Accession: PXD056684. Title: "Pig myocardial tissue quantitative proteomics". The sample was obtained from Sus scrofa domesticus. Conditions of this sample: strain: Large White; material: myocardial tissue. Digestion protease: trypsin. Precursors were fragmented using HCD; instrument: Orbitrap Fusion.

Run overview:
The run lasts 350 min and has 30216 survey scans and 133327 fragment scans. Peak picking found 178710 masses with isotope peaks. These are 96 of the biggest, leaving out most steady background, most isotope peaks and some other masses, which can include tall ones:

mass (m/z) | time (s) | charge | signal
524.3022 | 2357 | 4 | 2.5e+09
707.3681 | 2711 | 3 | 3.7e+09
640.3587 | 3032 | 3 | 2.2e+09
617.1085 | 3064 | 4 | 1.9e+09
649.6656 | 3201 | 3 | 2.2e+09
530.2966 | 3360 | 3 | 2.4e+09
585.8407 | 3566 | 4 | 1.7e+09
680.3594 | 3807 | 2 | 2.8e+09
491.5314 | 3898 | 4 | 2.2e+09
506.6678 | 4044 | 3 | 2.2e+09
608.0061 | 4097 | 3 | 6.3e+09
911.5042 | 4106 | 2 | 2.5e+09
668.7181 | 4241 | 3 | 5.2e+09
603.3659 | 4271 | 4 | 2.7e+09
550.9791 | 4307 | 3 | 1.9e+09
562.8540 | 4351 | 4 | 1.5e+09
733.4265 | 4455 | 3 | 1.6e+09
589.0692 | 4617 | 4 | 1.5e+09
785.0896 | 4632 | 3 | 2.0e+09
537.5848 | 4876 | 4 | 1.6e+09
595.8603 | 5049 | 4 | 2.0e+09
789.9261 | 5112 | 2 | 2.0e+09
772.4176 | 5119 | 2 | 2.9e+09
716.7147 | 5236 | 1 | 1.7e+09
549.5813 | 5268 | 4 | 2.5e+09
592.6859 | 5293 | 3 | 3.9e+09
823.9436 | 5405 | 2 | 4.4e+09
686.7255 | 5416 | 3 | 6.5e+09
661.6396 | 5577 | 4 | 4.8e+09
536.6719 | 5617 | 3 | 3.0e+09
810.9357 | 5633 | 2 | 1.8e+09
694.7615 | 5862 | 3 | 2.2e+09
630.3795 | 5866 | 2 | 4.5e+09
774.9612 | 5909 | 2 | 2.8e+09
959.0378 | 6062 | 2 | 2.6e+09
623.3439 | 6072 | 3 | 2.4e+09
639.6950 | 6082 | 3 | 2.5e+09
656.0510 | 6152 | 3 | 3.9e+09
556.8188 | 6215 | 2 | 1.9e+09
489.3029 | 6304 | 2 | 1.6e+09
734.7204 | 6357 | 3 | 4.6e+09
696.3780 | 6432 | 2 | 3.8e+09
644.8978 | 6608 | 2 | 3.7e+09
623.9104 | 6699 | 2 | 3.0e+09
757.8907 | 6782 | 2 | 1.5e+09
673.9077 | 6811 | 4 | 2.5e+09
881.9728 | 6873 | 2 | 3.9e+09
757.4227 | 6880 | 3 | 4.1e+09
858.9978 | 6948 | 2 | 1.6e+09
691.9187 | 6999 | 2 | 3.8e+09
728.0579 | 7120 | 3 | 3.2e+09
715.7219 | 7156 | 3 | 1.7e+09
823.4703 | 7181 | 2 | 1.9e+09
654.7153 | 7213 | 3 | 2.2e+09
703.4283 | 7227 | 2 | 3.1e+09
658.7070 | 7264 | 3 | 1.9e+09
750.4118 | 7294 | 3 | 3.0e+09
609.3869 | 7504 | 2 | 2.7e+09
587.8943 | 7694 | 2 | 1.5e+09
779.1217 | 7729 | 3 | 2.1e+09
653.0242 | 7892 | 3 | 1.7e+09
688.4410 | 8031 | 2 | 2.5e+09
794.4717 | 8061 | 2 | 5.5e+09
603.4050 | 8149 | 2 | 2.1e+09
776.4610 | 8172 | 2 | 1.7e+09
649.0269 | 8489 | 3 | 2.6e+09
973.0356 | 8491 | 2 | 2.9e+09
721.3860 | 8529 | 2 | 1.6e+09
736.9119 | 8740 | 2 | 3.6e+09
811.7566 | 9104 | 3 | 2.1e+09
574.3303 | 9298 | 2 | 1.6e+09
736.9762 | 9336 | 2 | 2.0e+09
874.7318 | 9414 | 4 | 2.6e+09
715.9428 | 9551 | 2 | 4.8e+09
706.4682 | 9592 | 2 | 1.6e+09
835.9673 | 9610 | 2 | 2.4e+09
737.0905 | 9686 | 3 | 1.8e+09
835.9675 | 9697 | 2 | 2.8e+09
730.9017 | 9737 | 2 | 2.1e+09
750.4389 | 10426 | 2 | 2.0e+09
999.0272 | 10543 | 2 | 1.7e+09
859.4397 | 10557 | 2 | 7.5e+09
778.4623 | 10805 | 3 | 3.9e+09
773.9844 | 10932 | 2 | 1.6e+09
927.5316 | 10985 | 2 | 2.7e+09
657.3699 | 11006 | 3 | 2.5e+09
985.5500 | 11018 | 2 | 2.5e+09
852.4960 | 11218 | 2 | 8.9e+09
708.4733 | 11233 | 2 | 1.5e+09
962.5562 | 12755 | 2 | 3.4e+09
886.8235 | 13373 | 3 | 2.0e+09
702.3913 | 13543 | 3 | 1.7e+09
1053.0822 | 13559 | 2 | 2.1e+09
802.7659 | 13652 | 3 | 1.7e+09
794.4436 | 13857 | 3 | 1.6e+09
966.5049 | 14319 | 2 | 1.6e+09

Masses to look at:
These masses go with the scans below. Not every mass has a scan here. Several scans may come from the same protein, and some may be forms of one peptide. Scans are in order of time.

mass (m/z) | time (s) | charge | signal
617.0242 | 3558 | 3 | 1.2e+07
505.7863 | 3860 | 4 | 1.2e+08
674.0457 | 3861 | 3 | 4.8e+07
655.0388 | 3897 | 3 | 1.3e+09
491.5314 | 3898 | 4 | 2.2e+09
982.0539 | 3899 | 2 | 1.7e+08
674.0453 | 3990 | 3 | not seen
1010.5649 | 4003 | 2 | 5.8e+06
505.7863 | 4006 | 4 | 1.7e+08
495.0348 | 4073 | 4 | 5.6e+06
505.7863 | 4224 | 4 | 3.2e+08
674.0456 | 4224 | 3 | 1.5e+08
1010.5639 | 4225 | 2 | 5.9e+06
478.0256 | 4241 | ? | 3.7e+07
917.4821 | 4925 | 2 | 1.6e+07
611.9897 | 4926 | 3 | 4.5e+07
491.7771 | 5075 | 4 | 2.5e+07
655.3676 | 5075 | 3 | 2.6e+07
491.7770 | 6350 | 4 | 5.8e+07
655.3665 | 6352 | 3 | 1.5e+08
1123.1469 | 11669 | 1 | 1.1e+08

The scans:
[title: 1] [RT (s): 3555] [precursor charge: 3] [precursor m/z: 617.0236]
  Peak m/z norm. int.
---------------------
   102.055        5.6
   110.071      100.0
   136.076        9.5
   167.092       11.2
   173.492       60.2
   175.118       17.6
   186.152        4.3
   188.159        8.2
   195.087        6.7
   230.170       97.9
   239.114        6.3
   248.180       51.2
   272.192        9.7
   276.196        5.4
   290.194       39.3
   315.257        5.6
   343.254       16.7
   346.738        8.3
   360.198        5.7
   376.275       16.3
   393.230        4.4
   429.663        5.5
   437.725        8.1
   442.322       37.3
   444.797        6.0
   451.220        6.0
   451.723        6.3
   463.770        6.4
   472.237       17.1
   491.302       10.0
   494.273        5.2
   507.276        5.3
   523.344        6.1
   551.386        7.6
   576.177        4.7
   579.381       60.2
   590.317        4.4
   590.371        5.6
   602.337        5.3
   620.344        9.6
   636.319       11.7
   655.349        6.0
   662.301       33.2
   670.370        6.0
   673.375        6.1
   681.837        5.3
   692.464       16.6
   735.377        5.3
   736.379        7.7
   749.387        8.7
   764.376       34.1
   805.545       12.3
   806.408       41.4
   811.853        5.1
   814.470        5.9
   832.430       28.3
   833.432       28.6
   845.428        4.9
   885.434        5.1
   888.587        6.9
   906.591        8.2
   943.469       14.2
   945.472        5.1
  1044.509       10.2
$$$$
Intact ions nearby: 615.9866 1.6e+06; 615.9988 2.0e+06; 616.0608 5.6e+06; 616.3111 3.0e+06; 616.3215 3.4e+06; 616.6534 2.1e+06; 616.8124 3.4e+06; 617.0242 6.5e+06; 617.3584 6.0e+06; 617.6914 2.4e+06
ID: [TMT6plex]-LVHIITHGEEK[TMT6plex]D
Certainty: 0.99
Annotation: 102.055 -> imm. E; 110.071 -> imm. H; 167.092 -> int. HG-28; 195.087 -> int. HG; 230.170 -> tag ion; 239.114 -> int. TH; 290.194 -> b3^2; 315.257 -> a1; 343.254 -> b1; 346.738 -> b4^2; 442.322 -> b2; 444.797 -> b6-18^2; 472.237 -> y6^2; 491.302 -> y2; 551.386 -> a3; 579.381 -> b3; 602.337 -> y3-18; 620.344 -> y3; 673.375 -> int. GEEK[TMT6plex]; 692.464 -> b4; 749.387 -> y4; 805.545 -> b5; 806.408 -> y5; 888.587 -> b6-18; 906.591 -> b6; 943.469 -> y6; 1044.509 -> y7

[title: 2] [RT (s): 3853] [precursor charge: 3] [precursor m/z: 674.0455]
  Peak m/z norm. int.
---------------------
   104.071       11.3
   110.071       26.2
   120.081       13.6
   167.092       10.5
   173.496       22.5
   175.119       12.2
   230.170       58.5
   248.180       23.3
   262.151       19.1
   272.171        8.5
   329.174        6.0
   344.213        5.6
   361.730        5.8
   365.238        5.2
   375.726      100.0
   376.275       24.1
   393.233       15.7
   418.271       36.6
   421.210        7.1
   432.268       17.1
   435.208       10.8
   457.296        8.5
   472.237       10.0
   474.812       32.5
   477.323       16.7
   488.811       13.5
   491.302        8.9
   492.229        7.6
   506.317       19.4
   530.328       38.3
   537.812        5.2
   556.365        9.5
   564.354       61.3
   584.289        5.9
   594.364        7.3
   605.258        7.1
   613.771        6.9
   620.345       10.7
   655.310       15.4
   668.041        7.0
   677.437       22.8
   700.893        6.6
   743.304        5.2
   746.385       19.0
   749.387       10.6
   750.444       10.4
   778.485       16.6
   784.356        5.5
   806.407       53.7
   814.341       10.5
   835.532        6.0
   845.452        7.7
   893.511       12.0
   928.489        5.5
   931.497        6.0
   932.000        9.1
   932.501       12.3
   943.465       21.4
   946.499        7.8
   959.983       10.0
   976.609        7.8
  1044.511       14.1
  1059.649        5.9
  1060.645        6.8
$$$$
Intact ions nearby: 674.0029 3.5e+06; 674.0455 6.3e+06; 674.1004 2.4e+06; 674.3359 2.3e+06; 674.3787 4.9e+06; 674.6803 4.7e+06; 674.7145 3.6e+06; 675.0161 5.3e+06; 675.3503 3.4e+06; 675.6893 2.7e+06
Against scan 1, this peptide measures about 171.07 Da heavier. The peaks in common include that scan's y2, y3, y4, y5, y6, y6^2 and y7. Shifted by that mass, divided by the ion's charge: scan 1's b3 to 750.444 (b4 here), b3^2 to 375.726 (b4^2 here), b4^2 to 432.268 (b5^2 here), b5 to 976.609 (b6 here).
ID: [TMT6plex]-NLVH[Carbamidomethyl]IITHGEEK[TMT6plex]D
Certainty: 0.90
Annotation: 110.071 -> imm. H; 230.170 -> tag ion; 344.213 -> b1; 375.726 -> b4^2; 432.268 -> b5^2; 457.296 -> b2; 472.237 -> y6^2; 488.811 -> b6^2; 491.302 -> y2; 530.328 -> b7-18^2; 556.365 -> b3; 620.345 -> y3; 668.041 -> prec-18^3; 700.893 -> b10^2; 749.387 -> y4; 750.444 -> b4; 806.407 -> y5; 943.465 -> y6; 976.609 -> b6; 1044.511 -> y7; 1059.649 -> b7-18; 1060.645 -> b7-18 M+1

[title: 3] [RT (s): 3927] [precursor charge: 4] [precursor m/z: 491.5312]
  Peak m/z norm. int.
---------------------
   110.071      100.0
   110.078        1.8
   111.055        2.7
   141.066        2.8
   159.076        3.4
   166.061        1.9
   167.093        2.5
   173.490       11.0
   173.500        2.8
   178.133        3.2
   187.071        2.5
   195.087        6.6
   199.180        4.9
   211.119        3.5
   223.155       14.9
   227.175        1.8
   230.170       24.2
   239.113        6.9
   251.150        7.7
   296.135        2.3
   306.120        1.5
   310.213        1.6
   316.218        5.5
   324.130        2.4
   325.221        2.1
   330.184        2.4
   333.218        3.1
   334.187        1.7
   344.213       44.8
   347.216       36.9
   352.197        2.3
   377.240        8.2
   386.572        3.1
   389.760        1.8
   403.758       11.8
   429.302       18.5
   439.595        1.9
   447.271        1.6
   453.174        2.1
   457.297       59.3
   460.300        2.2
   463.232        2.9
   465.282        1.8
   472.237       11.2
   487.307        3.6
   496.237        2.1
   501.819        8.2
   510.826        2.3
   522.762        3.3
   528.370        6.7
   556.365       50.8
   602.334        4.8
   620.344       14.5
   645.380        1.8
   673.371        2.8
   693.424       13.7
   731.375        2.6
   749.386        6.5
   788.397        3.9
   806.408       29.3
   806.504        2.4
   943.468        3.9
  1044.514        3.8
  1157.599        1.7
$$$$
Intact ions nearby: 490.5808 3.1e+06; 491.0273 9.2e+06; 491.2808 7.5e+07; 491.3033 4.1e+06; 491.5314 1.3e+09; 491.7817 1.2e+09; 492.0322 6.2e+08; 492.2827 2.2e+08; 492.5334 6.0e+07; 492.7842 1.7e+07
Relative to scan 2, this peptide measures about 57.02 Da lighter. Recurring here: that scan's b2, b3, y3, y4, y5, y6, y6^2 and y7. Moved by the same mass, divided by the ion's charge: scan 2's b4 to 693.424, b4^2 to 347.216, b5^2 to 403.758, b6^2 to 460.300.
ID: [TMT6plex]-NLVHIITHGEEK[TMT6plex]D
Certainty: 0.99
Annotation: 110.071 -> imm. H; 159.076 -> int. GE-28; 167.093 -> int. HG-28; 187.071 -> int. GE; 195.087 -> int. HG; 199.180 -> int. II-28; 211.119 -> int. TH-28; 223.155 -> int. HI-28; 227.175 -> int. II; 230.170 -> tag ion; 239.113 -> int. TH; 251.150 -> int. HI; 296.135 -> int. THG; 306.120 -> int. HGE-18; 316.218 -> a1; 324.130 -> int. HGE; 334.187 -> int. ITH-18; 344.213 -> b1; 347.216 -> b4^2; 352.197 -> int. ITH; 386.572 -> b8^3; 403.758 -> b5^2; 429.302 -> a2; 453.174 -> int. HGEE; 457.297 -> b2; 460.300 -> b6^2; 463.232 -> y6-18^2; 465.282 -> int. HIIT; 472.237 -> y6^2; 487.307 -> int. EK[TMT6plex]; 501.819 -> b7-18^2; 510.826 -> b7^2; 522.762 -> y7^2; 528.370 -> a3; 556.365 -> b3; 602.334 -> y3-18; 620.344 -> y3; 673.371 -> int. GEEK[TMT6plex]; 693.424 -> b4; 731.375 -> y4-18; 749.386 -> y4; 788.397 -> y5-18; 806.408 -> y5; 806.504 -> b5; 943.468 -> y6; 1044.514 -> y7; 1157.599 -> y8

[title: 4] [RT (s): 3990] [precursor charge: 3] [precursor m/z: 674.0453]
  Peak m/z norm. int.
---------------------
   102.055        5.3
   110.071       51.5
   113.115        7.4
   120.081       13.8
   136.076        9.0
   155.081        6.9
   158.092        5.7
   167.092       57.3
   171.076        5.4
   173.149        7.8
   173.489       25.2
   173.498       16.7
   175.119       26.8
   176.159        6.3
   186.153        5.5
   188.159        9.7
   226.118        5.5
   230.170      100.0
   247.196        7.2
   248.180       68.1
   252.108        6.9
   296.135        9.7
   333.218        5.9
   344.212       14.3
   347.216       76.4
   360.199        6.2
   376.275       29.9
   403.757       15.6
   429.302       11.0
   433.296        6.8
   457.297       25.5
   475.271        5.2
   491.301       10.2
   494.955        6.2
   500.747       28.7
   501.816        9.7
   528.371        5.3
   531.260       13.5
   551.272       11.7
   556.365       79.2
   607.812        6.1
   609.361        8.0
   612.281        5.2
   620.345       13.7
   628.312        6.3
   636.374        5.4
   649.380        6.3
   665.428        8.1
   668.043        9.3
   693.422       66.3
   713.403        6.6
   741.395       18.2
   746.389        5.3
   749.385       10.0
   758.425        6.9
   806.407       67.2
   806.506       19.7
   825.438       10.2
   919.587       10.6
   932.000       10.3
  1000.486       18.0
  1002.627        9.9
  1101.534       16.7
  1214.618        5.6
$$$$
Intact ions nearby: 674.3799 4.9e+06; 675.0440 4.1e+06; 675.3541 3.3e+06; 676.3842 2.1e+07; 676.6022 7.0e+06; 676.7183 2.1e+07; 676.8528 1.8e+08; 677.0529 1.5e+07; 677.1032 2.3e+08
Same precursor as scan 2, but 2 min later. A modification may sit on another residue here, which would move the fragments between the two sites. Recurring here: scan 2's b1, b2, b3, y2, y3, y4 and y5.
ID: [TMT6plex]-NLVHIITH[Carbamidomethyl]GEEK[TMT6plex]D
Certainty: 0.90
Annotation: 102.055 -> imm. E; 110.071 -> imm. H; 230.170 -> tag ion; 252.108 -> int. H[Carbamidomethyl]G; 296.135 -> int. TH[Carbamidomethyl]; 344.212 -> b1; 347.216 -> b4^2; 403.757 -> b5^2; 429.302 -> a2; 457.297 -> b2; 491.301 -> y2; 500.747 -> y6^2; 501.816 -> b7-18^2; 528.371 -> a3; 551.272 -> y7^2; 556.365 -> b3; 607.812 -> y8^2; 620.345 -> y3; 636.374 -> b9^2; 665.428 -> a4; 668.043 -> prec-18^3; 693.422 -> b4; 749.385 -> y4; 806.407 -> y5; 806.506 -> b5; 919.587 -> b6; 1000.486 -> y6; 1002.627 -> b7-18; 1101.534 -> y7; 1214.618 -> y8

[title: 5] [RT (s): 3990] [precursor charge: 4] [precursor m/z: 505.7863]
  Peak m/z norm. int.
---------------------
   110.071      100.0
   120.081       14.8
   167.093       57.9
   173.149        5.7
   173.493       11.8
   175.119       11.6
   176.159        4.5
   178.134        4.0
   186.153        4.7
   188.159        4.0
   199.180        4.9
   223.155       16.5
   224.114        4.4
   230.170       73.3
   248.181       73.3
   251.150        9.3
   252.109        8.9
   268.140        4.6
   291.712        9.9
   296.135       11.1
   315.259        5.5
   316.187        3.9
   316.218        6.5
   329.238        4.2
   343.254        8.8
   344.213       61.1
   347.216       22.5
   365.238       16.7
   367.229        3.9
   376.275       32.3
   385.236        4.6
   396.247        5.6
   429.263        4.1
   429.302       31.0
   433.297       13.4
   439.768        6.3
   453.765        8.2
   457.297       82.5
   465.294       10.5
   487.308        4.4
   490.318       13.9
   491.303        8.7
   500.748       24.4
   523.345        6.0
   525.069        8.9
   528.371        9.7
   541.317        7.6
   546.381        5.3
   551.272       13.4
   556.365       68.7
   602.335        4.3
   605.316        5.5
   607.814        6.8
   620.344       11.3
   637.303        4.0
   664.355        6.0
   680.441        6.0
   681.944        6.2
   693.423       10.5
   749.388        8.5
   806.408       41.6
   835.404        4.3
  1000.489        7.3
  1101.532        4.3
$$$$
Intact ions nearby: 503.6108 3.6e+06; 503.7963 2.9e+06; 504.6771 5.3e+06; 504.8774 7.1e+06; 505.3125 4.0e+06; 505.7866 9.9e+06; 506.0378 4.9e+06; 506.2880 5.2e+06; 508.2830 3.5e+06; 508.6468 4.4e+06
The same neutral mass as scan 2, in a different charge state, but 2 min later. A modification may sit on another residue here, which would move the fragments between the two sites. Shared peaks include scan 2's b1, b2, b3, y2, y3, y4 and y5.
ID: [TMT6plex]-NLVHIITH[Carbamidomethyl]GEEK[TMT6plex]D
Certainty: 0.90
Annotation: 110.071 -> imm. H; 223.155 -> int. HI-28; 224.114 -> int. H[Carbamidomethyl]G-28; 230.170 -> tag ion; 251.150 -> int. HI; 252.109 -> int. H[Carbamidomethyl]G; 268.140 -> int. TH[Carbamidomethyl]-28; 296.135 -> int. TH[Carbamidomethyl]; 316.218 -> a1; 344.213 -> b1; 347.216 -> b4^2; 429.302 -> a2; 457.297 -> b2; 487.308 -> int. EK[TMT6plex]; 491.303 -> y2; 500.748 -> y6^2; 528.371 -> a3; 551.272 -> y7^2; 556.365 -> b3; 602.335 -> y3-18; 607.814 -> y8^2; 620.344 -> y3; 664.355 -> y9^2; 693.423 -> b4; 749.388 -> y4; 806.408 -> y5; 1000.489 -> y6; 1101.532 -> y7

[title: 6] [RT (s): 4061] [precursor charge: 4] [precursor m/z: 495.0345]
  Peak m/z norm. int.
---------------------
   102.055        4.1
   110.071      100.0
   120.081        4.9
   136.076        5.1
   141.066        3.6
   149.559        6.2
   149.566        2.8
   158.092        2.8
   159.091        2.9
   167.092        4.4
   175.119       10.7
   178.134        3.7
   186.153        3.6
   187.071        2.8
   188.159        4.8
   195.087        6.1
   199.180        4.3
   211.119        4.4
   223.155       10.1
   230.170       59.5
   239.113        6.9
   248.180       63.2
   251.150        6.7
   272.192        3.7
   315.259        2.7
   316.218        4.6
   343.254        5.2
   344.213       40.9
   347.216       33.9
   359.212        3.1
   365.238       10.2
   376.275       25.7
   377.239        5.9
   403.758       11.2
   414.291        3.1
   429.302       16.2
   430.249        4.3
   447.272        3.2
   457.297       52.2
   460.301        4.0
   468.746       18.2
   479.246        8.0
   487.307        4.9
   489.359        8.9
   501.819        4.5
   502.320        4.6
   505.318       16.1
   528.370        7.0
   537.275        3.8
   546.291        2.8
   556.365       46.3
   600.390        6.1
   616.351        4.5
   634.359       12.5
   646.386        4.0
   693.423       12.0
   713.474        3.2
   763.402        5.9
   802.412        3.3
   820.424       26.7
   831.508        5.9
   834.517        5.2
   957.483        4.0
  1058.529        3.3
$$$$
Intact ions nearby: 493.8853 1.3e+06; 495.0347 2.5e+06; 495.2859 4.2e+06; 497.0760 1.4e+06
ID: unassigned

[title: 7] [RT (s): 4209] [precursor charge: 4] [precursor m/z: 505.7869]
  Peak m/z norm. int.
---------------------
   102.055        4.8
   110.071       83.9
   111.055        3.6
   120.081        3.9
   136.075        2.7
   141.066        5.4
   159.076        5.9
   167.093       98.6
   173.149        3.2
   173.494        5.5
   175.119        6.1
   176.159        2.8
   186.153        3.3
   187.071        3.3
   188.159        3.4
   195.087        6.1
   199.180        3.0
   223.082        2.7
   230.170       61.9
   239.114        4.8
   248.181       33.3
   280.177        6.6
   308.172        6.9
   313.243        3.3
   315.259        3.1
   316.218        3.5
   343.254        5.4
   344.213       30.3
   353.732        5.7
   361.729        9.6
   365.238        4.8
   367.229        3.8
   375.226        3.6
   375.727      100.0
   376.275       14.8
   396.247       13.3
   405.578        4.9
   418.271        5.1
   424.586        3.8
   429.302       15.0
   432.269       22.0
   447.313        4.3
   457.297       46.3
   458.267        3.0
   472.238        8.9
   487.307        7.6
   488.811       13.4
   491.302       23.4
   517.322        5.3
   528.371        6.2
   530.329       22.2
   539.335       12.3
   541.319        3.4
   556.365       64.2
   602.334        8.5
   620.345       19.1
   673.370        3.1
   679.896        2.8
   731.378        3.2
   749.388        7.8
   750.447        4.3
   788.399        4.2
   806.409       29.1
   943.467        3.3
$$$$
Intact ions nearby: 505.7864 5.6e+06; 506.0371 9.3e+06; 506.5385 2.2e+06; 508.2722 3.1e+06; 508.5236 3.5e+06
Same precursor as scan 5, but 4 min later. A modification may sit on another residue here, which would move the fragments between the two sites. Shared peaks include scan 5's b1, b2, b3, y2, y3, y4 and y5.
ID: [TMT6plex]-NLVH[Carbamidomethyl]IITHGEEK[TMT6plex]D
Certainty: 0.90
Annotation: 102.055 -> imm. E; 110.071 -> imm. H; 159.076 -> int. GE-28; 167.093 -> int. HG-28; 187.071 -> int. GE; 195.087 -> int. HG; 230.170 -> tag ion; 239.114 -> int. TH; 280.177 -> int. H[Carbamidomethyl]I-28; 308.172 -> int. H[Carbamidomethyl]I; 316.218 -> a1; 344.213 -> b1; 375.727 -> b4^2; 405.578 -> b8^3; 424.586 -> b9^3; 429.302 -> a2; 432.269 -> b5^2; 457.297 -> b2; 472.238 -> y6^2; 487.307 -> int. EK[TMT6plex]; 488.811 -> b6^2; 491.302 -> y2; 528.371 -> a3; 530.329 -> b7-18^2; 539.335 -> b7^2; 556.365 -> b3; 602.334 -> y3-18; 620.345 -> y3; 673.370 -> int. GEEK[TMT6plex]; 731.378 -> y4-18; 749.388 -> y4; 750.447 -> b4; 788.399 -> y5-18; 806.409 -> y5; 943.467 -> y6

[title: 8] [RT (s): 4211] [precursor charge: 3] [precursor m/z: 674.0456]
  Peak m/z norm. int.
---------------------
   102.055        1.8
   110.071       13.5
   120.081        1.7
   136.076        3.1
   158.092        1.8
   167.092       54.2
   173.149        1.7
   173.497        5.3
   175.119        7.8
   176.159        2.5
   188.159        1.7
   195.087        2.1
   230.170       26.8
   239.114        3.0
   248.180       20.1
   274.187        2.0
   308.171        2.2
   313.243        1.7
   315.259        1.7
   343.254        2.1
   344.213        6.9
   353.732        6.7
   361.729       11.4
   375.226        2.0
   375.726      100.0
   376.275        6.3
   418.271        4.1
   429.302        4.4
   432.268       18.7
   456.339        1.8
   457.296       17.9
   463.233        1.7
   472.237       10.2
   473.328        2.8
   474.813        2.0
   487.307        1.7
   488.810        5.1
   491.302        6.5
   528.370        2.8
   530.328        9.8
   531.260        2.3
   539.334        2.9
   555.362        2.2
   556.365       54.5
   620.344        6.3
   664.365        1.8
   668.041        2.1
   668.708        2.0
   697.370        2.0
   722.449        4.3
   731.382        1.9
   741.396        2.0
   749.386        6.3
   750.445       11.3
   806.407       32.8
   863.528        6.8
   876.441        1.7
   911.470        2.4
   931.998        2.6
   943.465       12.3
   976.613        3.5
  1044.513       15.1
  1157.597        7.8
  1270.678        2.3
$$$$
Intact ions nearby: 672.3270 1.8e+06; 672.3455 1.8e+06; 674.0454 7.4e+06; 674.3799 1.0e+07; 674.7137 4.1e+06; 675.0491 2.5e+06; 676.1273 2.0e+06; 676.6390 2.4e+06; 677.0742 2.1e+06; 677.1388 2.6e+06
Same precursor as scan 2, but 6 min later. Shared peaks include that scan's b6^2, y2, y3, y4, y5, y6, y6^2 and y7.
ID: [TMT6plex]-NLVH[Carbamidomethyl]IITHGEEK[TMT6plex]D
Certainty: 0.90
Annotation: 102.055 -> imm. E; 110.071 -> imm. H; 167.092 -> int. HG-28; 195.087 -> int. HG; 230.170 -> tag ion; 239.114 -> int. TH; 308.171 -> int. H[Carbamidomethyl]I; 344.213 -> b1; 375.726 -> b4^2; 429.302 -> a2; 432.268 -> b5^2; 457.296 -> b2; 463.233 -> y6-18^2; 472.237 -> y6^2; 487.307 -> int. EK[TMT6plex]; 488.810 -> b6^2; 491.302 -> y2; 528.370 -> a3; 530.328 -> b7-18^2; 539.334 -> b7^2; 556.365 -> b3; 620.344 -> y3; 668.041 -> prec-18^3; 722.449 -> a4; 731.382 -> y4-18; 749.386 -> y4; 750.445 -> b4; 806.407 -> y5; 863.528 -> b5; 943.465 -> y6; 976.613 -> b6; 1044.513 -> y7; 1157.597 -> y8; 1270.678 -> y9

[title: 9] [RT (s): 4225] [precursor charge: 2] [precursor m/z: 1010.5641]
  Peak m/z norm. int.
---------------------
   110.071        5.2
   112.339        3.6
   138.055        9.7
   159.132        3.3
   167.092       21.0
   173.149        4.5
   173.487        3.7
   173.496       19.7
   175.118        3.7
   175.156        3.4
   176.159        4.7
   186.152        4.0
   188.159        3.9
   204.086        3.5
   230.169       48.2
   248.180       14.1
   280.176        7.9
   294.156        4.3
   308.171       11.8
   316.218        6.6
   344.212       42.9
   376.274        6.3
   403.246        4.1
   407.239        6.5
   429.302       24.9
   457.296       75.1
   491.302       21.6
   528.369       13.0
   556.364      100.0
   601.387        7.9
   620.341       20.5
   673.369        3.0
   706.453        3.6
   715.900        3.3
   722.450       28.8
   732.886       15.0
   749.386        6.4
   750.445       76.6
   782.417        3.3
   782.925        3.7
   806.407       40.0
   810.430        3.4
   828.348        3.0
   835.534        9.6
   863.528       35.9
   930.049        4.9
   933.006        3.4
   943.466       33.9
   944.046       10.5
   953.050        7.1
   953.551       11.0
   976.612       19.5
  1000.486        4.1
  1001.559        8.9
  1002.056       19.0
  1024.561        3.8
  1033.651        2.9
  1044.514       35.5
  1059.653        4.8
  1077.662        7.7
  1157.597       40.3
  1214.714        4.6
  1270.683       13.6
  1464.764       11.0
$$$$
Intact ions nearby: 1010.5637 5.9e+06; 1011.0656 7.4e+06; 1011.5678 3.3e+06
The same neutral mass as scan 4, in a different charge state, but 4 min later. A modification may sit on another residue here, which would move the fragments between the two sites. Recurring here: that scan's b1, b2, b3, y2, y3, y4 and y5.
ID: [TMT6plex]-NLVH[Carbamidomethyl]IITHGEEK[TMT6plex]D
Certainty: 0.90
Annotation: 110.071 -> imm. H; 230.169 -> tag ion; 280.176 -> int. H[Carbamidomethyl]I-28; 294.156 -> int. VH[Carbamidomethyl]; 308.171 -> int. H[Carbamidomethyl]I; 316.218 -> a1; 344.212 -> b1; 407.239 -> int. LVH[Carbamidomethyl]; 429.302 -> a2; 457.296 -> b2; 491.302 -> y2; 528.369 -> a3; 556.364 -> b3; 620.341 -> y3; 673.369 -> int. GEEK[TMT6plex]; 722.450 -> a4; 732.886 -> y10^2; 749.386 -> y4; 750.445 -> b4; 782.417 -> y11^2; 782.925 -> y11^2 M+1; 806.407 -> y5; 835.534 -> a5; 863.528 -> b5; 943.466 -> y6; 944.046 -> b12^2; 976.612 -> b6; 1001.559 -> prec-18^2; 1002.056 -> prec-17^2; 1044.514 -> y7; 1059.653 -> b7-18; 1077.662 -> b7; 1157.597 -> y8; 1214.714 -> b8; 1270.683 -> y9; 1464.764 -> y10

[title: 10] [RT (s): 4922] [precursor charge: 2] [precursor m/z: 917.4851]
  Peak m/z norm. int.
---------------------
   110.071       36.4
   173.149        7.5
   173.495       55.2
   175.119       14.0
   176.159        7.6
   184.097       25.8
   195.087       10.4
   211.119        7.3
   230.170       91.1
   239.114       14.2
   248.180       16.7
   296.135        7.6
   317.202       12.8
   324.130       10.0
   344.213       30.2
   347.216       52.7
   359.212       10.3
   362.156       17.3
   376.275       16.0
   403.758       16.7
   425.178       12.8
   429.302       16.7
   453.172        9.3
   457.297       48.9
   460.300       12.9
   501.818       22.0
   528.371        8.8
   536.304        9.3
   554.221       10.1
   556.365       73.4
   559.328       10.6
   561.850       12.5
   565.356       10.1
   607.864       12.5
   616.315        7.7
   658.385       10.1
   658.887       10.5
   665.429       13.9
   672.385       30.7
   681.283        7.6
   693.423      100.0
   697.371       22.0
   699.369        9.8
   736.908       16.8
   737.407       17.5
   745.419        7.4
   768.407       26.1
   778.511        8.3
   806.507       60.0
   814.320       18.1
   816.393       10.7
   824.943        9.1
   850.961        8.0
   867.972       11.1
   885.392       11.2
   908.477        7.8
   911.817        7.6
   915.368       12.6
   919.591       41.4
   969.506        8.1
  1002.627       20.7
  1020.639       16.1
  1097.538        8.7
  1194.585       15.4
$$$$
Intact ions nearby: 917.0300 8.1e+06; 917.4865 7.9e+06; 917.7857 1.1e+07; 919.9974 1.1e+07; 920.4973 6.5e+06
Compared with scan 3, this peptide measures about 129.14 Da lighter. The peaks in common include scan 3's b1, b2, b3, b4, b5 and b6^2. Shifted by that mass: scan 3's y6 to 814.320, y7 to 915.368.
ID: [TMT6plex]-NLVHIITHGEEK[Succinyl]D
Certainty: 0.90
Annotation: 110.071 -> imm. H; 195.087 -> int. HG; 211.119 -> int. TH-28; 230.170 -> tag ion; 239.114 -> int. TH; 296.135 -> int. THG; 324.130 -> int. HGE; 344.213 -> b1; 362.156 -> y2; 425.178 -> int. THGE; 429.302 -> a2; 453.172 -> int. HGEE; 457.297 -> b2; 460.300 -> b6^2; 501.818 -> b7-18^2; 528.371 -> a3; 556.365 -> b3; 607.864 -> b9^2; 665.429 -> a4; 672.385 -> b10^2; 693.423 -> b4; 736.908 -> b11^2; 737.407 -> b11^2 M+1; 778.511 -> a5; 806.507 -> b5; 814.320 -> y6; 850.961 -> b12^2; 908.477 -> prec-18^2; 915.368 -> y7; 919.591 -> b6; 1002.627 -> b7-18; 1020.639 -> b7

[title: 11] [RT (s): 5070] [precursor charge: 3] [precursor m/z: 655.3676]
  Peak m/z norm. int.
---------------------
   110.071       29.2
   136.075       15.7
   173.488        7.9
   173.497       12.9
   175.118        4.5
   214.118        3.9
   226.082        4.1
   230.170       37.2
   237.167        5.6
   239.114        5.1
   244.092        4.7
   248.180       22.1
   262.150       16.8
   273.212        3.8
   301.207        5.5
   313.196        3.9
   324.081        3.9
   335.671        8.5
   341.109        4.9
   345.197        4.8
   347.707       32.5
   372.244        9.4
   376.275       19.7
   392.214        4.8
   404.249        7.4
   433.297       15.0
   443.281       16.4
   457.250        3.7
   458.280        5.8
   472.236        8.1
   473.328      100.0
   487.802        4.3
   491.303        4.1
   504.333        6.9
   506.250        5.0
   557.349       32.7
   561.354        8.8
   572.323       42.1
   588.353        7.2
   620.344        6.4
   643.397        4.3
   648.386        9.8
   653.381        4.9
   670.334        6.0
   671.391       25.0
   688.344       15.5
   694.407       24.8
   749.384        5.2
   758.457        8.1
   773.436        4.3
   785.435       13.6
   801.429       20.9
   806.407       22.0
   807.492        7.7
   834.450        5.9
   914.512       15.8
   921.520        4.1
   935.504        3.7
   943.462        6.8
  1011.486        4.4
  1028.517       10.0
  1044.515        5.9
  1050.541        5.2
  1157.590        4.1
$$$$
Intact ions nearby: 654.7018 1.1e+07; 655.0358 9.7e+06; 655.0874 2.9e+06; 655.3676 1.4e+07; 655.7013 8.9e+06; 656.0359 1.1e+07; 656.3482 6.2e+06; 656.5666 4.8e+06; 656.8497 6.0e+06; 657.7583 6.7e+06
Relative to scan 3, the neutral mass is about 0.99 Da heavier. The peaks in common include that scan's y3, y4, y5, y6, y6^2, y7 and y8. Shifted by that mass, divided by the ion's charge: that scan's b1 to 345.197, b2 to 458.280, b3 to 557.349, b4 to 694.407, b4^2 to 347.707.
ID: [TMT6plex]-N[Deamidated]LVHIITHGEEK[TMT6plex]D
Certainty: 0.99
Annotation: 110.071 -> imm. H; 230.170 -> tag ion; 345.197 -> b1; 347.707 -> b4^2; 404.249 -> b5^2; 458.280 -> b2; 472.236 -> y6^2; 491.303 -> y2; 557.349 -> b3; 620.344 -> y3; 694.407 -> b4; 749.384 -> y4; 806.407 -> y5; 807.492 -> b5; 943.462 -> y6; 1044.515 -> y7; 1157.590 -> y8

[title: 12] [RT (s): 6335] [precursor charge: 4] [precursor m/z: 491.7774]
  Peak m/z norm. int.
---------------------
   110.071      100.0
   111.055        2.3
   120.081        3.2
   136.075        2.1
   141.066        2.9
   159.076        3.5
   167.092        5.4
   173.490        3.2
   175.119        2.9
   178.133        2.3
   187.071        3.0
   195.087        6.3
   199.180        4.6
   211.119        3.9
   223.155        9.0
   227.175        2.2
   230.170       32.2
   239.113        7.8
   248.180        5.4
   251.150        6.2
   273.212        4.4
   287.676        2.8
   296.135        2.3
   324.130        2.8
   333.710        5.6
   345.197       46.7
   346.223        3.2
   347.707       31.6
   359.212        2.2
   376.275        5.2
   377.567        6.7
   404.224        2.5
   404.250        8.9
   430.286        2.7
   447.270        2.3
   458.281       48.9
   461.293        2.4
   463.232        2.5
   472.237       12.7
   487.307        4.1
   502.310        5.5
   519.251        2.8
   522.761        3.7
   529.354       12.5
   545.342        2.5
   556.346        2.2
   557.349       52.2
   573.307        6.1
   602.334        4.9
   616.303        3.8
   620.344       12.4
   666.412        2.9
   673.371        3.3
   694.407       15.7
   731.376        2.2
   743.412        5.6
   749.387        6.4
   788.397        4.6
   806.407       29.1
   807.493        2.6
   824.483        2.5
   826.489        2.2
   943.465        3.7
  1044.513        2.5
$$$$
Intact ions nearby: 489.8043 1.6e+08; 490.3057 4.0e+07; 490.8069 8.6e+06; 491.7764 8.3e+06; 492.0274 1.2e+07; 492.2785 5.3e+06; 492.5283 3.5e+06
The same neutral mass as scan 11, in a different charge state, but 21 min later. Shared peaks include scan 11's b5, b5^2, y3, y4, y5, y6, y6^2 and y7.
ID: [TMT6plex]-N[Deamidated]LVHIITHGEEK[TMT6plex]D
Certainty: 0.99
Annotation: 110.071 -> imm. H; 159.076 -> int. GE-28; 167.092 -> int. HG-28; 187.071 -> int. GE; 195.087 -> int. HG; 199.180 -> int. II-28; 211.119 -> int. TH-28; 223.155 -> int. HI-28; 227.175 -> int. II; 230.170 -> tag ion; 239.113 -> int. TH; 251.150 -> int. HI; 296.135 -> int. THG; 324.130 -> int. HGE; 345.197 -> b1; 347.707 -> b4^2; 404.250 -> b5^2; 430.286 -> a2; 458.281 -> b2; 463.232 -> y6-18^2; 472.237 -> y6^2; 487.307 -> int. EK[TMT6plex]; 502.310 -> b7-18^2; 522.761 -> y7^2; 529.354 -> a3; 557.349 -> b3; 602.334 -> y3-18; 620.344 -> y3; 666.412 -> a4; 673.371 -> int. GEEK[TMT6plex]; 694.407 -> b4; 731.376 -> y4-18; 749.387 -> y4; 788.397 -> y5-18; 806.407 -> y5; 807.493 -> b5; 943.465 -> y6; 1044.513 -> y7

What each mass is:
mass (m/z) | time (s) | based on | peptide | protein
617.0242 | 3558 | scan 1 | [TMT6plex]-LVHIITHGEEK[TMT6plex]D | MYL2
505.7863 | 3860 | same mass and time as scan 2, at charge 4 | [TMT6plex]-NLVH[Carbamidomethyl]IITHGEEK[TMT6plex]D | MYL2
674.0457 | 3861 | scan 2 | [TMT6plex]-NLVH[Carbamidomethyl]IITHGEEK[TMT6plex]D | MYL2
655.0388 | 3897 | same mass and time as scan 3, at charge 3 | [TMT6plex]-NLVHIITHGEEK[TMT6plex]D | MYL2
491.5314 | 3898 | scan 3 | [TMT6plex]-NLVHIITHGEEK[TMT6plex]D | MYL2
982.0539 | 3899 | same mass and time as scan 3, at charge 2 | [TMT6plex]-NLVHIITHGEEK[TMT6plex]D | MYL2
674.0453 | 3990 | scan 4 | [TMT6plex]-NLVHIITH[Carbamidomethyl]GEEK[TMT6plex]D | MYL2
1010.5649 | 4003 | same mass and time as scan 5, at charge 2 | [TMT6plex]-NLVHIITH[Carbamidomethyl]GEEK[TMT6plex]D | MYL2
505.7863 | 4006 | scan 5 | [TMT6plex]-NLVHIITH[Carbamidomethyl]GEEK[TMT6plex]D | MYL2
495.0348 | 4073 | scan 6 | no label | -
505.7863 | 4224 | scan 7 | [TMT6plex]-NLVH[Carbamidomethyl]IITHGEEK[TMT6plex]D | MYL2
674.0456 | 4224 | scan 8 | [TMT6plex]-NLVH[Carbamidomethyl]IITHGEEK[TMT6plex]D | MYL2
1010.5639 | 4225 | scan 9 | [TMT6plex]-NLVH[Carbamidomethyl]IITHGEEK[TMT6plex]D | MYL2
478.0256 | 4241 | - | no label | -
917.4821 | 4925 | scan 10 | [TMT6plex]-NLVHIITHGEEK[Succinyl]D | MYL2
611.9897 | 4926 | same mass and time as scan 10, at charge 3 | [TMT6plex]-NLVHIITHGEEK[Succinyl]D | MYL2
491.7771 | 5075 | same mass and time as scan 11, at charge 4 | [TMT6plex]-N[Deamidated]LVHIITHGEEK[TMT6plex]D | MYL2
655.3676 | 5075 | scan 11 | [TMT6plex]-N[Deamidated]LVHIITHGEEK[TMT6plex]D | MYL2
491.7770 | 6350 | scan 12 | [TMT6plex]-N[Deamidated]LVHIITHGEEK[TMT6plex]D | MYL2
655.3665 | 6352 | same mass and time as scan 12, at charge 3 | [TMT6plex]-N[Deamidated]LVHIITHGEEK[TMT6plex]D | MYL2
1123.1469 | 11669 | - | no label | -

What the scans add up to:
- Scans 1, 2, 3, 4, 5, 7, 8, 9, 10, 11 and 12: 2 peptides of MYL2 (MYL2, Q8MHY0). These scans cover residues 154-166 of its 166 residues.